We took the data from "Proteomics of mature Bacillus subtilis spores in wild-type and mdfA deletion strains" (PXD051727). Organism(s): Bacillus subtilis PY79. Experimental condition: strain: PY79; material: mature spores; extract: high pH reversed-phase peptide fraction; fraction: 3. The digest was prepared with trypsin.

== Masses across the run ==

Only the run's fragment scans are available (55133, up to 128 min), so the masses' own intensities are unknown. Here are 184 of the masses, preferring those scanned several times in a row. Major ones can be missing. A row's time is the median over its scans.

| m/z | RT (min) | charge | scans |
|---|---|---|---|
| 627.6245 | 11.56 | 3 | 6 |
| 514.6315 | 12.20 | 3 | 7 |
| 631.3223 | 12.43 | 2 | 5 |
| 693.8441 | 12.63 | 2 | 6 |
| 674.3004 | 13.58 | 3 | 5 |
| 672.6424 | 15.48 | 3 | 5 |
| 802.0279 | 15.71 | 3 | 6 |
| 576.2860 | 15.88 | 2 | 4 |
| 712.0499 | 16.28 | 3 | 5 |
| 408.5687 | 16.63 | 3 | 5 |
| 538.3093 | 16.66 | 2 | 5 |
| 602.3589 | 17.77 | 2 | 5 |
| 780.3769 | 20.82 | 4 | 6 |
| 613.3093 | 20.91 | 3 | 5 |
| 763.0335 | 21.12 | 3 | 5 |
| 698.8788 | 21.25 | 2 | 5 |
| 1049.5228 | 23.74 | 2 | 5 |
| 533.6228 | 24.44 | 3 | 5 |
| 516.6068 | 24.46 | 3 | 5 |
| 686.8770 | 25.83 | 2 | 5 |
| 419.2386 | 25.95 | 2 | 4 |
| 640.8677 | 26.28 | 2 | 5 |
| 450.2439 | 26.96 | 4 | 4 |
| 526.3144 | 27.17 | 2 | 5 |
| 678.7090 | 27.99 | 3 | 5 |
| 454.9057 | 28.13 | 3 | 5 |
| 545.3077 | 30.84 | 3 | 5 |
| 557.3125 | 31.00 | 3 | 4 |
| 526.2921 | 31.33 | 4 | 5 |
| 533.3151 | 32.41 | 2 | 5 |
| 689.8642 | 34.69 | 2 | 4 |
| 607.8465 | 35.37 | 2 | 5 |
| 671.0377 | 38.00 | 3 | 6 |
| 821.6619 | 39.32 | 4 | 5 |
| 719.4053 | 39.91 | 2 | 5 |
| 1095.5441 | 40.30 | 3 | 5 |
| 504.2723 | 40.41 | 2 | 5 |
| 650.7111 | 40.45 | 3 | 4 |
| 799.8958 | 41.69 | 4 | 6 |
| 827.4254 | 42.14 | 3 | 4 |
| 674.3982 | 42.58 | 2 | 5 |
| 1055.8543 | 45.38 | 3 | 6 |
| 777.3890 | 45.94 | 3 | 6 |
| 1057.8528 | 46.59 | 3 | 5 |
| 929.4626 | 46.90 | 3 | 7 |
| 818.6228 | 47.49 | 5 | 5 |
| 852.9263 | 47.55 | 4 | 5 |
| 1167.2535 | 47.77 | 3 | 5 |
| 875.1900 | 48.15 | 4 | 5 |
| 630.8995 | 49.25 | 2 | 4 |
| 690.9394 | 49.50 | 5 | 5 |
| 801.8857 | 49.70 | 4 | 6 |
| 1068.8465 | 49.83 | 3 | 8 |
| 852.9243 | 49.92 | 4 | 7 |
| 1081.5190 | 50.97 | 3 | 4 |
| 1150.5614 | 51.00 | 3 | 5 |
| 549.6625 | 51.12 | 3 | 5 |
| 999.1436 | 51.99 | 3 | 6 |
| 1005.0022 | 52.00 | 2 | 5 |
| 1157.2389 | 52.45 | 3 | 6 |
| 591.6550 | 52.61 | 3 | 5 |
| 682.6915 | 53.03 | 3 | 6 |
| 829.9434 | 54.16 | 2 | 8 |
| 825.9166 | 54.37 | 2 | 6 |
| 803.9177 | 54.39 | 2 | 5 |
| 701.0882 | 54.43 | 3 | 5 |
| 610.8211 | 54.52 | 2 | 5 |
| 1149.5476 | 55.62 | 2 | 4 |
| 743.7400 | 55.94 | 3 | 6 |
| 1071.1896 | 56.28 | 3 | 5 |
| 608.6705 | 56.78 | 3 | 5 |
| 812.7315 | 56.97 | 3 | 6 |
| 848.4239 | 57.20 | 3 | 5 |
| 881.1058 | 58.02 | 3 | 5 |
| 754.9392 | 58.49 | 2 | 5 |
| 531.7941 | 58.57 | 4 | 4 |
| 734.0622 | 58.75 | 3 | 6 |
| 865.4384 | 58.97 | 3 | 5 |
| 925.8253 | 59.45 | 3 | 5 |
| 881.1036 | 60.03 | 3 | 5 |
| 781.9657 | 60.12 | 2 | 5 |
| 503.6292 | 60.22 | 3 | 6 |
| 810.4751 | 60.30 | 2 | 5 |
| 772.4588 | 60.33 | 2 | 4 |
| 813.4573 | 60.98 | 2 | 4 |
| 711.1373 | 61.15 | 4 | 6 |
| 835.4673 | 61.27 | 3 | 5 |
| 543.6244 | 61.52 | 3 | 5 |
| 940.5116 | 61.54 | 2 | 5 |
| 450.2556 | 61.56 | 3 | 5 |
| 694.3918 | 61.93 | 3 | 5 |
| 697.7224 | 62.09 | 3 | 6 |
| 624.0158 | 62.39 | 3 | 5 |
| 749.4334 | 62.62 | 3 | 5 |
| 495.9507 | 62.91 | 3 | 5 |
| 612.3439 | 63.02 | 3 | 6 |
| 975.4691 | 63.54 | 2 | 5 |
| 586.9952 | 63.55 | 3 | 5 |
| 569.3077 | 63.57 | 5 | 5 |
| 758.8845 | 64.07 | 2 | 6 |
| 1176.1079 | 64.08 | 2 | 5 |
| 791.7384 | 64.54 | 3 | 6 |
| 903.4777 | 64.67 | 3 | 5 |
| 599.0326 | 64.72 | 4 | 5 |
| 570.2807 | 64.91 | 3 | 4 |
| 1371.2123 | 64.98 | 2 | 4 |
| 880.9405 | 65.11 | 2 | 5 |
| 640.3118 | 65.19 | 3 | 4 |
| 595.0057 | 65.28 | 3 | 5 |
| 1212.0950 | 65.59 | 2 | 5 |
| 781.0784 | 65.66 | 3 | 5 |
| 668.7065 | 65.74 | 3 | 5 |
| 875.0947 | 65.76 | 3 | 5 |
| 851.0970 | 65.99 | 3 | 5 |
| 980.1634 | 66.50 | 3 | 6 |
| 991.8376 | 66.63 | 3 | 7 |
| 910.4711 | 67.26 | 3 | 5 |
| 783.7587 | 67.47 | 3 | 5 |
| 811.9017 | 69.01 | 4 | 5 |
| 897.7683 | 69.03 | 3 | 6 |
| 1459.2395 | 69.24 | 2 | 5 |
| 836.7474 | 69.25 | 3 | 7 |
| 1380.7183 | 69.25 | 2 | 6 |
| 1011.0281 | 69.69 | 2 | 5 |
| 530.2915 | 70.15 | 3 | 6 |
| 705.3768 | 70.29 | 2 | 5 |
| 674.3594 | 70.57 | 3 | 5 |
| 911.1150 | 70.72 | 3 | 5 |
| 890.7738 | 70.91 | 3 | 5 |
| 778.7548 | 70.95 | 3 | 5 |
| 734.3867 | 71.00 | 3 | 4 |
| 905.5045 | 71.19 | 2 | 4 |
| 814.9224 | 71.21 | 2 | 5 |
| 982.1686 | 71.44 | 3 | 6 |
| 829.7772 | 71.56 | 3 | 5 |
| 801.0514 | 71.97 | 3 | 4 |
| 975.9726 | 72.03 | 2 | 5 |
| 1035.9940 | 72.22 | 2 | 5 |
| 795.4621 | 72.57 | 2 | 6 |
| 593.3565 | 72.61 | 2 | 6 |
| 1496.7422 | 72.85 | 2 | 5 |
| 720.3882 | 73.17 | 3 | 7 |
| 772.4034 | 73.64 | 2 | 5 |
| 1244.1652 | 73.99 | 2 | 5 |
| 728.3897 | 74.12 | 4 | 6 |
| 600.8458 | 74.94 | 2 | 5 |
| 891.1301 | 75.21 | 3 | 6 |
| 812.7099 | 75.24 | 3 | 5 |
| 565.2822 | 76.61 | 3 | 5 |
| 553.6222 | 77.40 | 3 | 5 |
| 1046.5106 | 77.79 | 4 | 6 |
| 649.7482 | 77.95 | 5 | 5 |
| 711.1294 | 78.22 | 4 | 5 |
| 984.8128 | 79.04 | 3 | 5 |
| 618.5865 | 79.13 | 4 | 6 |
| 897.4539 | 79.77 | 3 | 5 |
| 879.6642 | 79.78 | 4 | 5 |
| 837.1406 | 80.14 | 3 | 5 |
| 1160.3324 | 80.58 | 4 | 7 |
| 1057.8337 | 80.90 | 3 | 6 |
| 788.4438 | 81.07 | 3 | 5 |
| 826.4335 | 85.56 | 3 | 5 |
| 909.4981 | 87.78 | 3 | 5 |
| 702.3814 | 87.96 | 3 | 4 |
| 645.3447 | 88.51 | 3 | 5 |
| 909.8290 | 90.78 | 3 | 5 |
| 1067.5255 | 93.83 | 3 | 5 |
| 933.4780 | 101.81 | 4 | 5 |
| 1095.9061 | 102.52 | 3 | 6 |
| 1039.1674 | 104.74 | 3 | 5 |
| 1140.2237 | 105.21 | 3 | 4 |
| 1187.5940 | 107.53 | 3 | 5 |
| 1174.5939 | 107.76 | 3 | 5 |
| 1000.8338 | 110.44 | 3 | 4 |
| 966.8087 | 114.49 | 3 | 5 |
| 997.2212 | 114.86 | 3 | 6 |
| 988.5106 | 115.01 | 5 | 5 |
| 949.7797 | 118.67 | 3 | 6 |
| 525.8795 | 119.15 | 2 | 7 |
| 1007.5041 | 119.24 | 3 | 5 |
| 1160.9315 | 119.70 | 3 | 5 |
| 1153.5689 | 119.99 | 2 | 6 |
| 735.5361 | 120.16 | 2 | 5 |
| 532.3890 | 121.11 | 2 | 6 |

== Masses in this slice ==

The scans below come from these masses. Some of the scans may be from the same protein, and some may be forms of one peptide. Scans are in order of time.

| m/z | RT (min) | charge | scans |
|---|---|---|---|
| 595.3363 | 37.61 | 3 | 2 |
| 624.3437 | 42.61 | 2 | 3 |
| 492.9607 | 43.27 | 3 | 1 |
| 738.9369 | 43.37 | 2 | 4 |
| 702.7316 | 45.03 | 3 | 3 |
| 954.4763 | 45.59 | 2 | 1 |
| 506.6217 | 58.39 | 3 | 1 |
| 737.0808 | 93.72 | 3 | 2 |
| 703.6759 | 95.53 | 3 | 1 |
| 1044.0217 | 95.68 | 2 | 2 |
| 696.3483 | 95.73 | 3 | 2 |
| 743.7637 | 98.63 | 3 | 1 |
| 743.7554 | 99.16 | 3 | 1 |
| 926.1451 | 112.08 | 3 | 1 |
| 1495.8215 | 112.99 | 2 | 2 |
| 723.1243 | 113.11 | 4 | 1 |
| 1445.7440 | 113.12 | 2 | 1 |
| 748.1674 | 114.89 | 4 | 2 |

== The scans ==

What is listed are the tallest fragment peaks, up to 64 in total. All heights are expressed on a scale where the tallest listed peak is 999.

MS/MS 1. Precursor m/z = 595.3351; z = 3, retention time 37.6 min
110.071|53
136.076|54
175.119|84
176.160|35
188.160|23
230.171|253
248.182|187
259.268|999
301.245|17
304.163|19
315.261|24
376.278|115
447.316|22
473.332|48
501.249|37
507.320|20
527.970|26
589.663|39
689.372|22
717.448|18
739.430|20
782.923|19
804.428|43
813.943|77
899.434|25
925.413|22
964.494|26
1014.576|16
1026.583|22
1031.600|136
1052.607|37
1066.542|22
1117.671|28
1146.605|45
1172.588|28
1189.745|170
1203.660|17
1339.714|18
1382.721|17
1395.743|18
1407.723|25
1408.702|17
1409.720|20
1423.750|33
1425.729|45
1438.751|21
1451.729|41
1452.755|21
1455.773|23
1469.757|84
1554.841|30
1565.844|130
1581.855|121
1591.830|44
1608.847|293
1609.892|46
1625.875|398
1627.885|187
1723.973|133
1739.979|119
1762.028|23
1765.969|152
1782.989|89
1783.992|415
Labelled peaks:
y1 +R	175.12
y2 +E	304.16
y6	1026.58
y11	1455.77
b11	1609.89
y11-NH3	1438.75
a1	301.25
precursor-NH3³⁺	589.66
cleaved tag	230.17
Candidate: [TMT6plex]-VGAATETELK[TMT6plex]ER with a sodium ion in place of a proton (+21.982 Da) (unlocalised)
ID confidence: speculative, 30%
Protein: Chaperonin GroEL (groEL, P28598), if the peptide is right

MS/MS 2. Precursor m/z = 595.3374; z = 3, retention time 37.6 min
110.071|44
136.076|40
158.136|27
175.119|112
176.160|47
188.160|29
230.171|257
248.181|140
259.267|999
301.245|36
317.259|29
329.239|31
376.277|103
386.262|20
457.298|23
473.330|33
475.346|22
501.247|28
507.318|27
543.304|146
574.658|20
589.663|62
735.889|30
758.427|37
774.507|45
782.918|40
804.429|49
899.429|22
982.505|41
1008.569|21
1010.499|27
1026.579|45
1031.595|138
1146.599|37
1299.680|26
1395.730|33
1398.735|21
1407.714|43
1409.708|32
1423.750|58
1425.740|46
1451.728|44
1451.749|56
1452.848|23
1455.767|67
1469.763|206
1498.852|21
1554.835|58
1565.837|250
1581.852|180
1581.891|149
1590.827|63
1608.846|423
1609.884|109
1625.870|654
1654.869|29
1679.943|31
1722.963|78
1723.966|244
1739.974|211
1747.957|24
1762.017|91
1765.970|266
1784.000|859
Labelled peaks:
y1 +R	175.12
y4 +LK[TMT6plex]E	774.51
y6 +TE[Cation:Na]	1026.58
y10	1398.74
y11 +G	1455.77
b1 +[TMT6plex]-V	329.24
b2 +G	386.26
b3 +A	457.30
b6 +ATE	758.43
b8 +TE[Cation:Na]	1010.50
b11 +LK[TMT6plex]E	1609.88
y6-H2O	1008.57
a1	301.25
a8	982.51
a11	1581.89
precursor-NH3³⁺	589.66
precursor	1784.00
cleaved tag	230.17
Candidate: [TMT6plex]-VGAATETELK[TMT6plex]ER with a sodium ion in place of a proton (+21.982 Da); the site is not settled
ID confidence: tentative, 40%
Protein: Chaperonin GroEL (groEL, P28598), if the peptide is right

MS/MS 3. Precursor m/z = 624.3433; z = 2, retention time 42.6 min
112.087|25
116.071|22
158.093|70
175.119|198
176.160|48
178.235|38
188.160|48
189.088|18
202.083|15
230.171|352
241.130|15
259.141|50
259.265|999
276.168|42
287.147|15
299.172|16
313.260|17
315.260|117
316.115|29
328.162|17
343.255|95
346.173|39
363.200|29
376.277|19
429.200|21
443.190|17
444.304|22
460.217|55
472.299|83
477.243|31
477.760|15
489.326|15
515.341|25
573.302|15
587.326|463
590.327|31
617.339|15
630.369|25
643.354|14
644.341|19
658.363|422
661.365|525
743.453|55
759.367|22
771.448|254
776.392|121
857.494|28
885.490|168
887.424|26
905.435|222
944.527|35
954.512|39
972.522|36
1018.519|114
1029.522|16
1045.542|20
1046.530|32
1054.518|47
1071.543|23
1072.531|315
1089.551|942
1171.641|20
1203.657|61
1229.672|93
Labelled peaks:
y1 +R	175.12
y2 +T	276.17
y3 +S	363.20
y4 +N	477.24
y5 +L	590.33
y6 +A	661.37
y7 +D	776.39
y8 +E	905.44
b1 +[TMT6plex]-I	343.26
b2 +E	472.30
b3 +D	587.33
b4 +A	658.36
b5 +L	771.45
b6 +N	885.49
b7 +S	972.52
y1-NH3	158.09
y2-NH3	259.14
y3-NH3	346.17
y4-NH3	460.22
y5-NH3	573.30
y6-H2O	643.35
y6-NH3	644.34
y7-NH3	759.37
y8-H2O	887.42
b7-H2O	954.51
a1	315.26
a2	444.30
a4	630.37
a5	743.45
a6	857.49
a7	944.53
int(ST)	189.09
int(NS)	202.08
int(ALN)	299.17
int(EDA)	316.12
int(EDAL)	429.20
imm R-NH3	112.09
cleaved tag	230.17
Candidate: [TMT6plex]-IEDALNSTR
ID confidence: firm, 99%
Protein: Chaperonin GroEL (groEL, P28598)

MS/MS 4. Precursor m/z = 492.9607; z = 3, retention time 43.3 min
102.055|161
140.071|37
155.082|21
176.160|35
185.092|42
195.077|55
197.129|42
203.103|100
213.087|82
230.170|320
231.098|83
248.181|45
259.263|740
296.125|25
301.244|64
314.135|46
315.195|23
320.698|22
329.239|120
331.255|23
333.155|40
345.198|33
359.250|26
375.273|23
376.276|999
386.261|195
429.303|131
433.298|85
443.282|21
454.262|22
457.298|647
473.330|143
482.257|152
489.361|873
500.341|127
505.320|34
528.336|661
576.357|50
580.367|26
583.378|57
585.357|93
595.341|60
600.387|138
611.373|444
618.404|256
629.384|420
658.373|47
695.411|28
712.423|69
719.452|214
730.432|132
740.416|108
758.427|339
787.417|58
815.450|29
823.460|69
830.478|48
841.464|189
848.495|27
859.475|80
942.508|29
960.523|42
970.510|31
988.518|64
Labelled peaks:
y1 +K[TMT6plex]	376.28
y2 +L	489.36
y3 +E	618.40
y4 +T	719.45
y5 +E	848.50
b1 +[TMT6plex]-V	329.24
b2 +G	386.26
b3 +A	457.30
b4 +A	528.34
b5 +T	629.38
b6 +E	758.43
b7 +T	859.48
b8 +E	988.52
y1-NH3	359.25
y5-H2O	830.48
b5-H2O	611.37
b6-H2O	740.42
b7-H2O	841.46
b8-H2O	970.51
a1	301.24
a3	429.30
a4	500.34
a6	730.43
a8	960.52
int(TE-CO)	203.10
int(TE-H2O)	213.09
int(TE)	231.10
imm E	102.06
cleaved tag	230.17
Candidate: [TMT6plex]-VGAATETELK[TMT6plex]
ID confidence: firm, 99%
Protein: Chaperonin GroEL (groEL, P28598)

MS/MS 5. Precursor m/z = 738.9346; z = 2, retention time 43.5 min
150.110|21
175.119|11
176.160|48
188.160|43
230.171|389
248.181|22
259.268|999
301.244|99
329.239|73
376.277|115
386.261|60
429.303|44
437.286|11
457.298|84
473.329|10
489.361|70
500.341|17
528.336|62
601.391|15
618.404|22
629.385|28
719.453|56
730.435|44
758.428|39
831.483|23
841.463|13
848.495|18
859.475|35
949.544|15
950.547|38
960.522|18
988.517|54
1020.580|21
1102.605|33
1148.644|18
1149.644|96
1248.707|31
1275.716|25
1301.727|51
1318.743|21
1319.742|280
Same neutral mass as scan 4, in a different charge state and at about the same time. Recurring here: scan 4's b6, b7, b8, y1, y2, y3, y4 and y5.
Labelled peaks:
y1 +K[TMT6plex]	376.28
y2 +L	489.36
y3 +E	618.40
y4 +T	719.45
y5 +E	848.50
y6 +T	949.54
y7 +A	1020.58
y9 +GA	1148.64
b1 +[TMT6plex]-V	329.24
b2 +G	386.26
b3 +A	457.30
b4 +A	528.34
b5 +T	629.39
b6 +E	758.43
b7 +T	859.48
b8 +E	988.52
b7-H2O	841.46
a1	301.24
a3	429.30
a4	500.34
a5	601.39
a6	730.44
a7	831.48
a8	960.52
cleaved tag	230.17
Candidate: [TMT6plex]-VGAATETELK[TMT6plex]
ID confidence: firm, 99%
Protein: Chaperonin GroEL (groEL, P28598)

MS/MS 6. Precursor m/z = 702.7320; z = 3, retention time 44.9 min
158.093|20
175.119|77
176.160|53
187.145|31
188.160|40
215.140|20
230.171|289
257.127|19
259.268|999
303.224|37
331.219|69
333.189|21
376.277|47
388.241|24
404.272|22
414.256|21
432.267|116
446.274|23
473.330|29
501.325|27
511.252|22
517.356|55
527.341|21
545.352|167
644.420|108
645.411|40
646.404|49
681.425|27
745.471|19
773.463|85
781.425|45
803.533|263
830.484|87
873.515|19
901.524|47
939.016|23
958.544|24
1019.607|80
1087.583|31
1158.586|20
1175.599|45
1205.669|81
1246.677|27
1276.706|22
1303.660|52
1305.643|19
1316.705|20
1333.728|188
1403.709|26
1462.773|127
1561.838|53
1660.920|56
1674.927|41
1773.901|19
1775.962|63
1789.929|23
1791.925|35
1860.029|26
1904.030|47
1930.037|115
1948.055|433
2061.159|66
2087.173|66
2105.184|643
Labelled peaks:
y1 +R	175.12
y3 +SA	333.19
y4 +I	446.27
y5 +K[TMT6plex]	803.53
y7 +TD	1019.61
y9 +GE	1205.67
y10 +A	1276.71
y11 +G	1333.73
y12 +E	1462.77
y13 +V	1561.84
y13²⁺	781.43
y14 +I	1674.93
y15 +T	1775.96
b1 +[TMT6plex]-T	331.22
b2 +T	432.27
b3 +I	545.35
b4 +V	644.42
b5 +E	773.46
b6 +G	830.48
b7 +A	901.52
b8 +G	958.54
b9 +E	1087.58
b11 +TD	1303.66
b12 +K[TMT6plex]	1660.92
y1-NH3	158.09
y11-NH3	1316.71
b2-H2O	414.26
b3-H2O	527.34
a1	303.22
a2	404.27
a3	517.36
a5	745.47
cleaved tag	230.17
Candidate: [TMT6plex]-TTIVEGAGETDK[TMT6plex]ISAR
ID confidence: firm, 99%
Protein: Chaperonin GroEL (groEL, P28598)

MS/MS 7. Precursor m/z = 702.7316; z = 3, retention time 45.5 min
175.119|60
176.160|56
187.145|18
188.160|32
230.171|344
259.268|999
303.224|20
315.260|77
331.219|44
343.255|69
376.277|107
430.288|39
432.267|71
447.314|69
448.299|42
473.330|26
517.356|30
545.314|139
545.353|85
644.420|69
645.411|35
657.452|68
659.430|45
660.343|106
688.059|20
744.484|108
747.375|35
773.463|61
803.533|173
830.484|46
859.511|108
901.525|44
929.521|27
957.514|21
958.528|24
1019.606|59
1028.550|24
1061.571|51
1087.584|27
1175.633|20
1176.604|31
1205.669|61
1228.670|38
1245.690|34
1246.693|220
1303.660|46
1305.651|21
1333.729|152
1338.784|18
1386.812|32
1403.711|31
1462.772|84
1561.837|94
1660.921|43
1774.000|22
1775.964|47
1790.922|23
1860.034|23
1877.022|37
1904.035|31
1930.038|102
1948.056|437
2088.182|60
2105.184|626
The same precursor as scan 6. Shared peaks include scan 6's y1, y5, y7, y9, y11, y12, y13 and y15.
Labelled peaks:
y1 +R	175.12
y5	803.53
y7 +TD	1019.61
y9 +GE	1205.67
y11 +GA	1333.73
y12 +E	1462.77
y13 +V	1561.84
y15 +TI	1775.96
b1 +[TMT6plex]-T	331.22
b2 +T	432.27
b3 +I	545.35
b4 +V	644.42
b5 +E	773.46
b6 +G	830.48
b7 +A	901.53
b9 +GE	1087.58
b11 +TD	1303.66
b12 +K[TMT6plex]	1660.92
b13 +I	1774.00
a1	303.22
a3	517.36
cleaved tag	230.17
Candidate: [TMT6plex]-TTIVEGAGETDK[TMT6plex]ISAR
ID confidence: firm, 99%
Protein: Chaperonin GroEL (groEL, P28598)

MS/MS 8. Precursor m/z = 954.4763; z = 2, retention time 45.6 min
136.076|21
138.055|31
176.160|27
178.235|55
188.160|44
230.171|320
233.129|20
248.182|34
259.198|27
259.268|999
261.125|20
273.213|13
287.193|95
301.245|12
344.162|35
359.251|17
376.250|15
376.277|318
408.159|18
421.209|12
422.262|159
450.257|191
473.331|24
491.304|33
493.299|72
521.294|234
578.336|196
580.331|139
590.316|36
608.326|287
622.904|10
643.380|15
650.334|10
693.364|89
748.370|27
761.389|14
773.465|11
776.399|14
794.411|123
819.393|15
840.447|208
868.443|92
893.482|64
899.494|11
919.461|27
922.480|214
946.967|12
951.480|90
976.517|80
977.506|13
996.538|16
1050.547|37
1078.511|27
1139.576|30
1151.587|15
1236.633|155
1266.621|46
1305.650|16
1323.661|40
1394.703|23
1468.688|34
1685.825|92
Labelled peaks:
y1 +K[TMT6plex]	376.28
y2 +D	491.30
y3 +S	578.34
y4 +D	693.36
y5 +T	794.41
y6 +V	893.48
b1 +[TMT6plex]-G	287.19
b2 +Y	450.26
b3 +A	521.29
b4 +S	608.33
b6 +PY	868.44
y1-NH3	359.25
y5-H2O	776.40
y7-CH4SO	976.52
y8-CH4SO	1139.58
y9-CH4SO	1236.63
y10-CH4SO	1323.66
y11-CH4SO	1394.70
b4-H2O	590.32
b7-CH4SO	951.48
b8-CH4SO	1050.55
b10-CH4SO	1266.62
b12-CH4SO	1468.69
a1	259.20
a2	422.26
a3	493.30
a4	580.33
a6	840.45
precursor-CH4SO²⁺	922.48
int(PYM[Oxidation])	408.16
imm Y	136.08
cleaved tag	230.17
Candidate: [TMT6plex]-GYASPYM[Oxidation]VTDSDK[TMT6plex]
ID confidence: firm, 99%
Protein: Chaperonin GroEL (groEL, P28598)

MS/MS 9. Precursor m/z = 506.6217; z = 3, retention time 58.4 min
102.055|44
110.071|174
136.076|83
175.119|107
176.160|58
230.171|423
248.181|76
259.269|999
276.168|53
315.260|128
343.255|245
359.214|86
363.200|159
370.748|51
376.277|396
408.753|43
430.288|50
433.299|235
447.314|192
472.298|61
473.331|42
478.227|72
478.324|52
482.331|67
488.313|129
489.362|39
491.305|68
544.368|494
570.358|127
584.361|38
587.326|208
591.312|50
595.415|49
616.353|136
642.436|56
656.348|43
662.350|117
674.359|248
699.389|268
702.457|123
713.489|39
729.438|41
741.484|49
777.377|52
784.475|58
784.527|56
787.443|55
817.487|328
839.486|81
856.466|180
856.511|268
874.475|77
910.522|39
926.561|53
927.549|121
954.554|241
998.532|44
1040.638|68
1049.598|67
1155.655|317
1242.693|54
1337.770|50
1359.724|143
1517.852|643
Against scan 3, the neutral mass is about 270.17 Da heavier. Shared peaks include that scan's b1, y1, y2 and y3. Moved by the same mass: scan 3's b6 to 1155.66 (b8 here), b7 to 1242.69 (b9 here).
Labelled peaks:
y1 +R	175.12
y2 +T	276.17
y3 +S	363.20
y4 +N[Deamidated]	478.23
y5 +L	591.31
y6 +A	662.35
y7 +D	777.38
b1 +[TMT6plex]-L	343.26
b4 +RIE	741.48
b5 +D	856.51
b6 +A	927.55
b7 +L	1040.64
b8 +N[Deamidated]	1155.66
b9 +S	1242.69
b2-NH3	482.33
b3-NH3	595.42
b5-NH3	839.49
b6-NH3	910.52
a1	315.26
a4	713.49
precursor	1517.85
imm E	102.06
cleaved tag	230.17
Candidate: [TMT6plex]-LRIEDALN[Deamidated]STR
ID confidence: firm, 99%
Protein: Chaperonin GroEL (groEL, P28598)

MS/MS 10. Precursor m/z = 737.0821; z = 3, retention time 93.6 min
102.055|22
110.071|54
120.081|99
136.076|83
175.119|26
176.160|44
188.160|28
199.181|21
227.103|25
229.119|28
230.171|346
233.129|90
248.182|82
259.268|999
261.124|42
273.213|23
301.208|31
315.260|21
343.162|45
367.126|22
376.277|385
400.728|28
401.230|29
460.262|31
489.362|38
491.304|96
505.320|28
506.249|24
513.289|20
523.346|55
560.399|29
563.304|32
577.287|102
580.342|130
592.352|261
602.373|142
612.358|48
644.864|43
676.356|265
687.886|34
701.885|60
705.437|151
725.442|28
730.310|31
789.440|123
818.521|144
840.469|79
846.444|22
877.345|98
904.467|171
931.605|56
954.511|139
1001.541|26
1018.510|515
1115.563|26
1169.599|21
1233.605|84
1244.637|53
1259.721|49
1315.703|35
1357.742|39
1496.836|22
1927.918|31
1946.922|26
Labelled peaks:
y1 +K[TMT6plex]	376.28
y2 +D	491.30
y3 +T	592.35
y4 +I	705.44
y5 +L	818.52
y6 +I	931.61
b2 +[TMT6plex]-M[Oxidation]E	506.25
b3 +A	577.29
b4 +V	676.36
b5 +L	789.44
b6 +D	904.47
b7 +N	1018.51
b8 +P	1115.56
b3-CH4SO	513.29
b4-CH4SO	612.36
b5-CH4SO	725.44
b6-CH4SO	840.47
b7-CH4SO	954.51
int(LD)	229.12
int(PY-CO)	233.13
int(PY)	261.12
int(LDN)	343.16
imm E	102.06
imm Y	136.08
cleaved tag	230.17
Candidate: [TMT6plex]-M[Oxidation]EAVLDNPYILITDK[TMT6plex]
ID confidence: good, 90%
Protein: Chaperonin GroEL (groEL, P28598)

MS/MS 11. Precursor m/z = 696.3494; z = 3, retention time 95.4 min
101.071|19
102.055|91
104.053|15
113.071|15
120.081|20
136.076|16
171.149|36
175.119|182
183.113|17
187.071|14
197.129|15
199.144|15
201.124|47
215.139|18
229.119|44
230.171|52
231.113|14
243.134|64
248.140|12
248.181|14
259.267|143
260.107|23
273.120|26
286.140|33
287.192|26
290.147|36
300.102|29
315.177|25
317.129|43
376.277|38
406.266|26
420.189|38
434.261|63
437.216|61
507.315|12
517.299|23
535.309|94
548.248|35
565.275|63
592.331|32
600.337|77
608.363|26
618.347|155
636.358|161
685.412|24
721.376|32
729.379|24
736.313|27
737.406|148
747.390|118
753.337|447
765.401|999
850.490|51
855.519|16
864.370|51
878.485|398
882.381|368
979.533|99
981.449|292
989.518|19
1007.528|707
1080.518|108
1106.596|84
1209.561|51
Labelled peaks:
y1 +R	175.12
y2 +D	290.15
y3 +F	437.22
y4 +Q	565.28
y6 +GM	753.34
y7 +E	882.38
y8 +V	981.45
y9 +V	1080.52
y10 +E	1209.56
b1 +[TMT6plex]-G	287.19
b2 +F	434.26
b3 +T	535.31
b4 +T	636.36
b5 +E	765.40
b6 +L	878.49
b7 +E	1007.53
b8 +V	1106.60
y2-NH3	273.12
y3-NH3	420.19
y4-NH3	548.25
y6-NH3	736.31
y7-H2O	864.37
b3-H2O	517.30
b4-H2O	618.35
b5-H2O	747.39
b7-H2O	989.52
a2	406.27
a3	507.32
a4	608.36
a5	737.41
a6	850.49
a7	979.53
int(VV-CO)	171.15
int(EG)	187.07
int(VV)	199.14
int(EV-CO)	201.12
int(EL-CO)	215.14
int(EV)	229.12
int(EL)	243.13
int(MQ)	260.11
int(VEG)	286.14
int(GMQ)	317.13
imm Q	101.07
imm E	102.06
imm M	104.05
imm F	120.08
cleaved tag	230.17
Candidate: [TMT6plex]-GFTTELEVVEGMQFDR
ID confidence: firm, 99%
Protein: Chaperonin GroEL (groEL, P28598)

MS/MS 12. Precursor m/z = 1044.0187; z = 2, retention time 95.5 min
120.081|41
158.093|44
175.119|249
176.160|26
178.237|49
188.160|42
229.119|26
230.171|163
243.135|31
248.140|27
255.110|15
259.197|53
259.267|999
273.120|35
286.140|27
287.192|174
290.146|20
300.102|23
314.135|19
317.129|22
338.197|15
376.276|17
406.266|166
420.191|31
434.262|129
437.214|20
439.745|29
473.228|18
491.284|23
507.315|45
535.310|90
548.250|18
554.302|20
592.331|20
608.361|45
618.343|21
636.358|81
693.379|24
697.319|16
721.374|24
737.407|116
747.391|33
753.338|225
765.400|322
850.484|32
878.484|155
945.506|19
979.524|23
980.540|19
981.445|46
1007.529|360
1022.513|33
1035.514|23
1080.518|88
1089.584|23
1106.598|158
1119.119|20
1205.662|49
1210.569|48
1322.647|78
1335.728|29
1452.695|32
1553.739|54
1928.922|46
The same neutral mass as scan 11, at another charge and at about the same time. Recurring here: scan 11's b7, b8, y1, y2, y3, y6, y8 and y9.
Labelled peaks:
y1 +R	175.12
y2 +D	290.15
y3 +F	437.21
y6 +GMQ	753.34
y8 +VE	981.45
y9 +V	1080.52
y11 +LE	1322.65
b1 +[TMT6plex]-G	287.19
b2 +F	434.26
b3 +T	535.31
b4 +T	636.36
b5 +E	765.40
b6 +L	878.48
b7 +E	1007.53
b8 +V	1106.60
b9 +V	1205.66
y1-NH3	158.09
y2-NH3	273.12
y3-NH3	420.19
y4-NH3	548.25
b4-H2O	618.34
b5-H2O	747.39
a1	259.20
a2	406.27
a3	507.32
a4	608.36
a5	737.41
a6	850.48
precursor-NH3²⁺	1035.51
int(EV)	229.12
int(EL)	243.14
int(VEG)	286.14
int(GMQ)	317.13
int(TELE)	473.23
imm F	120.08
cleaved tag	230.17
Candidate: [TMT6plex]-GFTTELEVVEGMQFDR
ID confidence: firm, 99%
Protein: Chaperonin GroEL (groEL, P28598)

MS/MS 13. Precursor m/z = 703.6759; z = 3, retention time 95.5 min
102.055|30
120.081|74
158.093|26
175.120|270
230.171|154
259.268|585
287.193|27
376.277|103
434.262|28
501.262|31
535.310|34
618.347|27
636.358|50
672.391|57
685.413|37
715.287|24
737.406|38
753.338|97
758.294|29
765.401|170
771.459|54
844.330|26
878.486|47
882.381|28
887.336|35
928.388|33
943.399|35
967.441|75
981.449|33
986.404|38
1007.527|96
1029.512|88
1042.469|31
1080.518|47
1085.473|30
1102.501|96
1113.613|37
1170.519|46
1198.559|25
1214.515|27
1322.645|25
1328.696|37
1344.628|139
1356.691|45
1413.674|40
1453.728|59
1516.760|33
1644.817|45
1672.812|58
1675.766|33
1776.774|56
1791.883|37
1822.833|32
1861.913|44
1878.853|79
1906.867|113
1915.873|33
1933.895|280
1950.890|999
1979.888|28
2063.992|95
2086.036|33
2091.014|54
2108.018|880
Compared with scan 11, this peptide measures about 21.98 Da heavier. The peaks in common include scan 11's b4, b5, b6, y1, y6, y7, y8 and y9. Moved by the same mass: that scan's b7 to 1029.51.
Labelled peaks:
y1 +R	175.12
y6	753.34
y7 +E	882.38
y8 +V	981.45
y9 +V	1080.52
y11 +LE[Cation:Na]	1344.63
y14 +TTE	1675.77
y15 +F	1822.83
b1 +[TMT6plex]-G	287.19
b2 +F	434.26
b3 +T	535.31
b4 +T	636.36
b5 +E	765.40
b6 +L	878.49
b7 +E[Cation:Na]	1029.51
b10 +VVE	1356.69
b13 +GMQ	1672.81
y1-NH3	158.09
y10-NH3	1214.52
b4-H2O	618.35
a5	737.41
a10	1328.70
a13	1644.82
imm E	102.06
imm F	120.08
cleaved tag	230.17
Candidate: [TMT6plex]-GFTTELEVVEGMQFDR plus a sodium ion in place of a proton (+21.982 Da), site not determined
ID confidence: good, 90%
Protein: Chaperonin GroEL (groEL, P28598)

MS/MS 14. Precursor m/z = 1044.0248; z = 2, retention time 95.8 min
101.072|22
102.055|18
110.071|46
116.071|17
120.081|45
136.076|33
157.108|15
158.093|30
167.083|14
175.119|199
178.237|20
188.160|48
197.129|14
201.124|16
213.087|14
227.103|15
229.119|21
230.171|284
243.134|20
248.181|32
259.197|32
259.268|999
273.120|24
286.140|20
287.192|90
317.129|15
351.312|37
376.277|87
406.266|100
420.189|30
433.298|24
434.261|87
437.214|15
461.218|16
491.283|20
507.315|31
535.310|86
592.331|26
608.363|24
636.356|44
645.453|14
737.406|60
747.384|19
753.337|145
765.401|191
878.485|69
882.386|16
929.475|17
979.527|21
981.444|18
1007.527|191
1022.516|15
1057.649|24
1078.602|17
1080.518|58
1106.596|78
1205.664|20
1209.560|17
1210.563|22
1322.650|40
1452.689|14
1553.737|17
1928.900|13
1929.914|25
The same neutral mass as scan 11, at another charge and at about the same time. The peaks in common include scan 11's b8, y1, y3, y6, y7, y8, y9 and y10.
Labelled peaks:
y1 +R	175.12
y3 +FD	437.21
y6 +GMQ	753.34
y7 +E	882.39
y8 +V	981.44
y9 +V	1080.52
y10 +E	1209.56
y11 +L	1322.65
b1 +[TMT6plex]-G	287.19
b2 +F	434.26
b3 +T	535.31
b4 +T	636.36
b5 +E	765.40
b6 +L	878.49
b7 +E	1007.53
b8 +V	1106.60
b9 +V	1205.66
y1-H2O	157.11
y1-NH3	158.09
y2-NH3	273.12
y3-NH3	420.19
b5-H2O	747.38
a1	259.20
a2	406.27
a3	507.32
a4	608.36
a5	737.41
a7	979.53
a8	1078.60
int(EV-CO)	201.12
int(EV)	229.12
int(EL)	243.13
int(VEG)	286.14
int(GMQ)	317.13
imm Q	101.07
imm E	102.06
imm F	120.08
cleaved tag	230.17
y10 M+1	1210.56
Candidate: [TMT6plex]-GFTTELEVVEGMQFDR
ID confidence: firm, 99%
Protein: Chaperonin GroEL (groEL, P28598)

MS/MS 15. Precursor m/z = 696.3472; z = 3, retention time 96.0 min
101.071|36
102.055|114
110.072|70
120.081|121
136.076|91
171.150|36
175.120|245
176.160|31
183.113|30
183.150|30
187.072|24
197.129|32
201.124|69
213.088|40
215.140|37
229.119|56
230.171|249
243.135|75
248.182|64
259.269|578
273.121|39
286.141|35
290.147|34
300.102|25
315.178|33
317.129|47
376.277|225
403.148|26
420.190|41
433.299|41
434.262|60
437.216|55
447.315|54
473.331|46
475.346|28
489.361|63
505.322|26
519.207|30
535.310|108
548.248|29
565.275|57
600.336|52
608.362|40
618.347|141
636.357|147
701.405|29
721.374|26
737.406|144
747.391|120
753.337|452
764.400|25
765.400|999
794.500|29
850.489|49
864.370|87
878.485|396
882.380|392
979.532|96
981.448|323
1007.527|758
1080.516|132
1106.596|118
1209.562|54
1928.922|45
The same neutral mass as scan 12, in a different charge state and at about the same time. Shared peaks include that scan's b7, b8, y1, y2, y3, y6, y8 and y9.
Labelled peaks:
y1 +R	175.12
y2 +D	290.15
y3 +F	437.22
y4 +Q	565.28
y6 +GM	753.34
y7 +E	882.38
y8 +V	981.45
y9 +V	1080.52
y10 +E	1209.56
b2 +[TMT6plex]-GF	434.26
b3 +T	535.31
b4 +T	636.36
b5 +E	765.40
b6 +L	878.49
b7 +E	1007.53
b8 +V	1106.60
y2-NH3	273.12
y3-NH3	420.19
y4-NH3	548.25
y7-H2O	864.37
b4-H2O	618.35
b5-H2O	747.39
a4	608.36
a5	737.41
a6	850.49
a7	979.53
int(EG)	187.07
int(EV-CO)	201.12
int(EL-CO)	215.14
int(EV)	229.12
int(EL)	243.14
int(VEG)	286.14
int(GMQ)	317.13
imm Q	101.07
imm E	102.06
imm F	120.08
cleaved tag	230.17
Candidate: [TMT6plex]-GFTTELEVVEGMQFDR
ID confidence: firm, 99%
Protein: Chaperonin GroEL (groEL, P28598)

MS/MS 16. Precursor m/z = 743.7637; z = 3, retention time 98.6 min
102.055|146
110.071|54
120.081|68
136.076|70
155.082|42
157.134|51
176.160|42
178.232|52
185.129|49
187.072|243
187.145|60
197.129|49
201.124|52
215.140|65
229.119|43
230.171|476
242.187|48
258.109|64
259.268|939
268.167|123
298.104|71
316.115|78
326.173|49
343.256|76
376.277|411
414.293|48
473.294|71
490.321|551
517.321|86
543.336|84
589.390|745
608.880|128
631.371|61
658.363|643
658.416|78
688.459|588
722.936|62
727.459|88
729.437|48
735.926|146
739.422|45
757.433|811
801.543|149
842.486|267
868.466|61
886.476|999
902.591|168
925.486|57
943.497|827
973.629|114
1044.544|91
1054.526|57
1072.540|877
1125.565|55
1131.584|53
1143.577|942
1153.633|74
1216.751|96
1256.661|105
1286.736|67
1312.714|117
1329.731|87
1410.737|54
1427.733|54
Labelled peaks:
y1 +K[TMT6plex]	376.28
y2 +N	490.32
y3 +V	589.39
y4 +V	688.46
y5 +L	801.54
y6 +T	902.59
y7 +A	973.63
b1 +[TMT6plex]-I	343.26
b2 +A	414.29
b3 +E	543.34
b4 +D	658.36
b5 +V	757.43
b6 +E	886.48
b7 +G	943.50
b8 +E	1072.54
b9 +A	1143.58
b10 +L	1256.66
y2-NH3	473.29
b5-H2O	739.42
b6-H2O	868.47
b7-H2O	925.49
b8-H2O	1054.53
b9-H2O	1125.57
b12-H2O	1410.74
a5	729.44
a8	1044.54
int(AL-CO)	157.13
int(AL)	185.13
int(EG)	187.07
int(TL-CO)	187.15
int(TL-H2O)	197.13
int(VE-CO)	201.12
int(TL)	215.14
int(VE)	229.12
int(GEA)	258.11
int(AED-H2O)	298.10
int(AED)	316.12
imm E	102.06
cleaved tag	230.17
Candidate: [TMT6plex]-IAEDVEGEALATLVVNK[TMT6plex]
ID confidence: firm, 99%
Protein: Chaperonin GroEL (groEL, P28598)

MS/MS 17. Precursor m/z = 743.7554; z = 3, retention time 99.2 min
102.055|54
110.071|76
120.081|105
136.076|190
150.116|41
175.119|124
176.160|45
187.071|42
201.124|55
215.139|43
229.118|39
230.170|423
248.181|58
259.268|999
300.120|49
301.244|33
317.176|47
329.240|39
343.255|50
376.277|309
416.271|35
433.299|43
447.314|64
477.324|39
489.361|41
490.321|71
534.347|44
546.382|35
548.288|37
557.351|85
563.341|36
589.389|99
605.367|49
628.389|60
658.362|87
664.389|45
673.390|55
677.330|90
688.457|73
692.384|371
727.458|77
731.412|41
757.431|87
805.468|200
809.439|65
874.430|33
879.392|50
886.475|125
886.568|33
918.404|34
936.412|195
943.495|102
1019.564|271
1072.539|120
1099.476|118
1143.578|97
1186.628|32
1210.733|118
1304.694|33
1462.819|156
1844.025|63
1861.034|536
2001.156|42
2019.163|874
Same precursor as scan 16. The peaks in common include scan 16's b6, b7, b8, b9, y1, y2, y3 and y4.
Labelled peaks:
y1 +K[TMT6plex]	376.28
y2 +N	490.32
y3 +V	589.39
y4 +V	688.46
b1 +[TMT6plex]-I	343.26
b4 +AED	658.36
b5 +V	757.43
b6 +E	886.48
b7 +G	943.50
b8 +E	1072.54
b9 +A	1143.58
imm E	102.06
cleaved tag	230.17
Candidate: [TMT6plex]-IAEDVEGEALATLVVNK[TMT6plex]
ID confidence: good, 90%
Protein: Chaperonin GroEL (groEL, P28598)

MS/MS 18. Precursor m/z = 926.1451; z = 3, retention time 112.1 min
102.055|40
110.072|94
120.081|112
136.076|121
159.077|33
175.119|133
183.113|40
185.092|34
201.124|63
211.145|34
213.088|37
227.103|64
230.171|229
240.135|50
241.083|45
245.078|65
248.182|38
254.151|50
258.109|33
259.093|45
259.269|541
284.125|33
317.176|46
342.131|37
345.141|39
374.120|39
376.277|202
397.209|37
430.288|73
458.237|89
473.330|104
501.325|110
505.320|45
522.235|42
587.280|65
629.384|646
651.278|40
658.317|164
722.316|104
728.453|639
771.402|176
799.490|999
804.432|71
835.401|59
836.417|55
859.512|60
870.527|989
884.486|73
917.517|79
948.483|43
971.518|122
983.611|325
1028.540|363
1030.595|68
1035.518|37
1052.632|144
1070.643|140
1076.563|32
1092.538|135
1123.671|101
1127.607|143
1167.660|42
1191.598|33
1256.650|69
Labelled peaks:
y1 +R	175.12
y4 +AM[Oxidation]E	522.24
y5 +E	651.28
y6 +A	722.32
y7 +I	835.40
y8 +L	948.48
y9 +S	1035.52
y10 +G	1092.54
y11 +V	1191.60
b2 +[TMT6plex]-SI	430.29
b3 +A	501.33
b4 +Q	629.38
b5 +V	728.45
b6 +A	799.49
b7 +A	870.53
b8 +I	983.61
b9 +S	1070.64
y4-CH4SO	458.24
y5-CH4SO	587.28
y6-CH4SO	658.32
y7-CH4SO	771.40
y8-CH4SO	884.49
y9-CH4SO	971.52
y10-CH4SO	1028.54
y11-CH4SO	1127.61
y12-CH4SO	1256.65
b9-H2O	1052.63
b10-H2O	1123.67
a3	473.33
int(SA)	159.08
int(IS-H2O)	183.11
int(IS)	201.12
int(EE-H2O)	241.08
int(DE)	245.08
int(AAD)	258.11
int(EE)	259.09
int(SAAD)	345.14
int(DEE)	374.12
imm E	102.06
cleaved tag	230.17
Candidate: [TMT6plex]-SIAQVAAISAADEEVGSLIAEAM[Oxidation]ER
ID confidence: firm, 99%
Protein: Chaperonin GroEL (groEL, P28598)

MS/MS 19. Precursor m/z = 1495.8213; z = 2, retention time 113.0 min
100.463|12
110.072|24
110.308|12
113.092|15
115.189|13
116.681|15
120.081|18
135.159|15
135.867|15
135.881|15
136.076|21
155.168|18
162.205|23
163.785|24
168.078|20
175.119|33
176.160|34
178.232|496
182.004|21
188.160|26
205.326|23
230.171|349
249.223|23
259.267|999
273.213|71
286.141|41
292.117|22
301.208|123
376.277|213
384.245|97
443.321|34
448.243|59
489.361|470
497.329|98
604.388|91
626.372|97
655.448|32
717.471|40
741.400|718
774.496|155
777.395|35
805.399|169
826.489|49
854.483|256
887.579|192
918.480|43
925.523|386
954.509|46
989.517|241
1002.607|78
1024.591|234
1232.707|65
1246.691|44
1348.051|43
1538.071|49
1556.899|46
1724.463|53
Labelled peaks:
y1 +K[TMT6plex]	376.28
y2 +L	489.36
y3 +D	604.39
y4 +L	717.47
y5 +G	774.50
y6 +L	887.58
y7 +D	1002.61
y9 +TE	1232.71
b1 +[TMT6plex]-A	301.21
b2 +M[Oxidation]	448.24
b5 +LED	805.40
b6 +I	918.48
b7 +A	989.52
b2-CH4SO	384.25
b3-CH4SO	497.33
b4-CH4SO	626.37
b5-CH4SO	741.40
b6-CH4SO	854.48
b7-CH4SO	925.52
b8-CH4SO	1024.59
a1	273.21
int(GEV)	286.14
cleaved tag	230.17
Candidate: [TMT6plex]-AM[Oxidation]LEDIAVLTGGEVITEDLGLDLK[TMT6plex] picked at isotope +1
ID confidence: firm, 99%
Protein: Chaperonin GroEL (groEL, P28598)

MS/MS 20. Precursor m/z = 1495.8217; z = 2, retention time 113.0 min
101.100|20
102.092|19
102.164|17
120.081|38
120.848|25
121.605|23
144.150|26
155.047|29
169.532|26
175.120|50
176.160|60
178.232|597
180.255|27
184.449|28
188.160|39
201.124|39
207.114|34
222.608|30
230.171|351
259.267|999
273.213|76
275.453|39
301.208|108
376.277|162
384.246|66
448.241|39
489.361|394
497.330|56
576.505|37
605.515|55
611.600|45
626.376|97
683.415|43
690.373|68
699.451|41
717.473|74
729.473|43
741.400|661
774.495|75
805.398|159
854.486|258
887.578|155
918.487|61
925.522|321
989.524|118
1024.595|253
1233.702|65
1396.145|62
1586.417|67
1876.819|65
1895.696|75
Labelled peaks:
y1 +K[TMT6plex]	376.28
y2 +L	489.36
y4 +LD	717.47
y5 +G	774.50
y6 +L	887.58
b1 +[TMT6plex]-A	301.21
b2 +M[Oxidation]	448.24
b4 +LE	690.37
b5 +D	805.40
b6 +I	918.49
b7 +A	989.52
b2-CH4SO	384.25
b3-CH4SO	497.33
b4-CH4SO	626.38
b5-CH4SO	741.40
b6-CH4SO	854.49
b7-CH4SO	925.52
b8-CH4SO	1024.60
a1	273.21
cleaved tag	230.17
Candidate: [TMT6plex]-AM[Oxidation]LEDIAVLTGGEVITEDLGLDLK[TMT6plex] picked at isotope +1
ID confidence: good, 90%
Protein: Chaperonin GroEL (groEL, P28598)

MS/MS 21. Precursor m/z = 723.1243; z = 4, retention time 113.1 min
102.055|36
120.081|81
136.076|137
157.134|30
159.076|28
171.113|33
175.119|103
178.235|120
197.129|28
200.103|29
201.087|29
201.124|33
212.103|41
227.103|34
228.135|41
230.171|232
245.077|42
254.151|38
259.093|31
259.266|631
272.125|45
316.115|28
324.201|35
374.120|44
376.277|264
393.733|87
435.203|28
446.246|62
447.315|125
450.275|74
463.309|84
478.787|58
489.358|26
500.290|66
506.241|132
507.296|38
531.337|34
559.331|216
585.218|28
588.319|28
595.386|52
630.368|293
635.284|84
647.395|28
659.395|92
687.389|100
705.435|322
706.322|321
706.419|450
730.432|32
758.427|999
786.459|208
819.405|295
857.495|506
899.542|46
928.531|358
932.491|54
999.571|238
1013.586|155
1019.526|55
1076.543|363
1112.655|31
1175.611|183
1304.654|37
Relative to scan 18, this peptide measures about 113.05 Da heavier. The peaks in common include that scan's y1. Shifted by that mass: that scan's y4 to 635.28 (y5 here), y11 to 1304.65 (y12 here).
Labelled peaks:
y1 +R	175.12
y3 +ME	435.20
y4 +A	506.24
y5 +E	635.28
y6 +A	706.32
y7 +I	819.41
y8 +L	932.49
y9 +S	1019.53
y10 +G	1076.54
y11 +V	1175.61
y12 +E	1304.65
b2 +[TMT6plex]-ES	446.25
b3 +I	559.33
b4 +A	630.37
b5 +Q	758.43
b6 +V	857.50
b7 +A	928.53
b8 +A	999.57
b9 +I	1112.66
a3	531.34
a5	730.43
int(SA)	159.08
int(VA)	171.11
int(AQ)	200.10
int(AE)	201.09
int(SI)	201.12
int(QV)	228.14
int(DE)	245.08
int(EE)	259.09
int(AEA)	272.13
int(ADE)	316.12
int(DEE)	374.12
imm E	102.06
cleaved tag	230.17
Candidate: [TMT6plex]-ESIAQVAAISAADEEVGSLIAEAMER
ID confidence: firm, 99%
Protein: Chaperonin GroEL (groEL, P28598)

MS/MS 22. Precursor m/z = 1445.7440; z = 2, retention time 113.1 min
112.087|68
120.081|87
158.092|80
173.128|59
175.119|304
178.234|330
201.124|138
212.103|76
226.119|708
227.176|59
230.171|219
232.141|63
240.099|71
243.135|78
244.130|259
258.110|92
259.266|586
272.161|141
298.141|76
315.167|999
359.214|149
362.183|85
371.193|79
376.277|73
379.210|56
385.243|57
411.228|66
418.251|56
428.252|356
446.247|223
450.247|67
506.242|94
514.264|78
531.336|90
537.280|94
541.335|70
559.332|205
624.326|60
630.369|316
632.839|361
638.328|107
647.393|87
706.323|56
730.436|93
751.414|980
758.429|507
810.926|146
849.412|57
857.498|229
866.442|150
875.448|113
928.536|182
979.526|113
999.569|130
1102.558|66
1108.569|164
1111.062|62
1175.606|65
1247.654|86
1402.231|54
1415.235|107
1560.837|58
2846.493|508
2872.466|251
Labelled peaks:
y1 +R	175.12
y4 +AME	506.24
y6 +AE	706.32
y11	1175.61
b1 +[TMT6plex]-E	359.21
b2 +S	446.25
b3 +I	559.33
b4 +A	630.37
b5 +Q	758.43
b6 +V	857.50
b7 +A	928.54
b8 +A	999.57
y1-NH3	158.09
a2	418.25
a3	531.34
a5	730.44
int(VGS-H2O)	226.12
int(VGS)	244.13
int(AAD)	258.11
int(SIA)	272.16
int(SLIA)	385.24
imm R-NH3	112.09
cleaved tag	230.17
Candidate: [TMT6plex]-ESIAQVAAISAADEEVGSLIAEAMER picked at isotope +1
ID confidence: good, 90%
Protein: Chaperonin GroEL (groEL, P28598)

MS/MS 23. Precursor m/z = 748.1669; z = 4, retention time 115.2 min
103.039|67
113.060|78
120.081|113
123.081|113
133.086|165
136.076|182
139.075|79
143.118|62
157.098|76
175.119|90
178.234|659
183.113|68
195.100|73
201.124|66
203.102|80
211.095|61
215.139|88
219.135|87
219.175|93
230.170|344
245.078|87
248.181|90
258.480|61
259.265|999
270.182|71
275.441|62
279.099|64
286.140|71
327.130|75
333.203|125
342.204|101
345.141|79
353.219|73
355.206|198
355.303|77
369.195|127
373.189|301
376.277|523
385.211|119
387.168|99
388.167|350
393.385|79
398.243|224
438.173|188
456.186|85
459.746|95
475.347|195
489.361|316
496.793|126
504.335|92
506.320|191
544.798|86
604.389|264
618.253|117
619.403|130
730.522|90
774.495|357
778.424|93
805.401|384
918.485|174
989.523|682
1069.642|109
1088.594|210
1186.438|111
Labelled peaks:
y1 +K[TMT6plex]	376.28
y2 +L	489.36
y3 +D	604.39
y5 +GL	774.50
b5	805.40
b6 +I	918.49
b7 +A	989.52
b8 +V	1088.59
int(GEV)	286.14
int(EVI)	342.20
int(TGGE)	345.14
cleaved tag	230.17
Candidate: [TMT6plex]-AM[Oxidation]LEDIAVLTGGEVITEDLGLDLK[TMT6plex]
ID confidence: good, 90%
Protein: Chaperonin GroEL (groEL, P28598)

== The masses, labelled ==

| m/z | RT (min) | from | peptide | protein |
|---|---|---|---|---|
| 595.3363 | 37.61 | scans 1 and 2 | [TMT6plex]-VGAATETELK[TMT6plex]ER, carrying a sodium ion in place of a proton (+21.982 Da) at an undetermined site (only a guess) | groEL, if the peptide is right |
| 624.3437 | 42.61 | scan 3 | [TMT6plex]-IEDALNSTR | groEL |
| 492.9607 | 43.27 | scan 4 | [TMT6plex]-VGAATETELK[TMT6plex] | groEL |
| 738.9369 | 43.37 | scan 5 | [TMT6plex]-VGAATETELK[TMT6plex] | groEL |
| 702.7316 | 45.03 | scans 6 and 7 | [TMT6plex]-TTIVEGAGETDK[TMT6plex]ISAR | groEL |
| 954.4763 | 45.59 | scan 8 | [TMT6plex]-GYASPYM[Oxidation]VTDSDK[TMT6plex] | groEL |
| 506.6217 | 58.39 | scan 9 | [TMT6plex]-LRIEDALN[Deamidated]STR | groEL |
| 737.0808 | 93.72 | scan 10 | [TMT6plex]-M[Oxidation]EAVLDNPYILITDK[TMT6plex] | groEL |
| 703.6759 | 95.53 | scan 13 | [TMT6plex]-GFTTELEVVEGMQFDR with a sodium ion in place of a proton (+21.982 Da); the site is not settled | groEL |
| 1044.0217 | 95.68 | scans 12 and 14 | [TMT6plex]-GFTTELEVVEGMQFDR | groEL |
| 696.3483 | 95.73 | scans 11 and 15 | [TMT6plex]-GFTTELEVVEGMQFDR | groEL |
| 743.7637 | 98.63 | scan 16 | [TMT6plex]-IAEDVEGEALATLVVNK[TMT6plex] | groEL |
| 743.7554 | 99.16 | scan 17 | [TMT6plex]-IAEDVEGEALATLVVNK[TMT6plex] | groEL |
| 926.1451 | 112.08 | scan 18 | [TMT6plex]-SIAQVAAISAADEEVGSLIAEAM[Oxidation]ER | groEL |
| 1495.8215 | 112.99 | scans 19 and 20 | [TMT6plex]-AM[Oxidation]LEDIAVLTGGEVITEDLGLDLK[TMT6plex] picked at isotope +1 | groEL |
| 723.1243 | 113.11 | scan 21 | [TMT6plex]-ESIAQVAAISAADEEVGSLIAEAMER | groEL |
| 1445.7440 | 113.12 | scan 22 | [TMT6plex]-ESIAQVAAISAADEEVGSLIAEAMER picked at isotope +1 | groEL |
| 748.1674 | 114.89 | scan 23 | [TMT6plex]-AM[Oxidation]LEDIAVLTGGEVITEDLGLDLK[TMT6plex] | groEL |

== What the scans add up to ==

- Scans 3, 4, 5, 6, 7, 8, 9, 10, 11, 12, 13, 14, 15, 16, 17, 18, 19, 20, 21, 22 and 23: 11 peptides of Chaperonin GroEL (groEL, P28598). These scans cover residues 141-166, 180-223, 248-264, 285-308, 328-343, 379-388 and 392-402 of its 544 residues. Scans 1 and 2 may belong here too.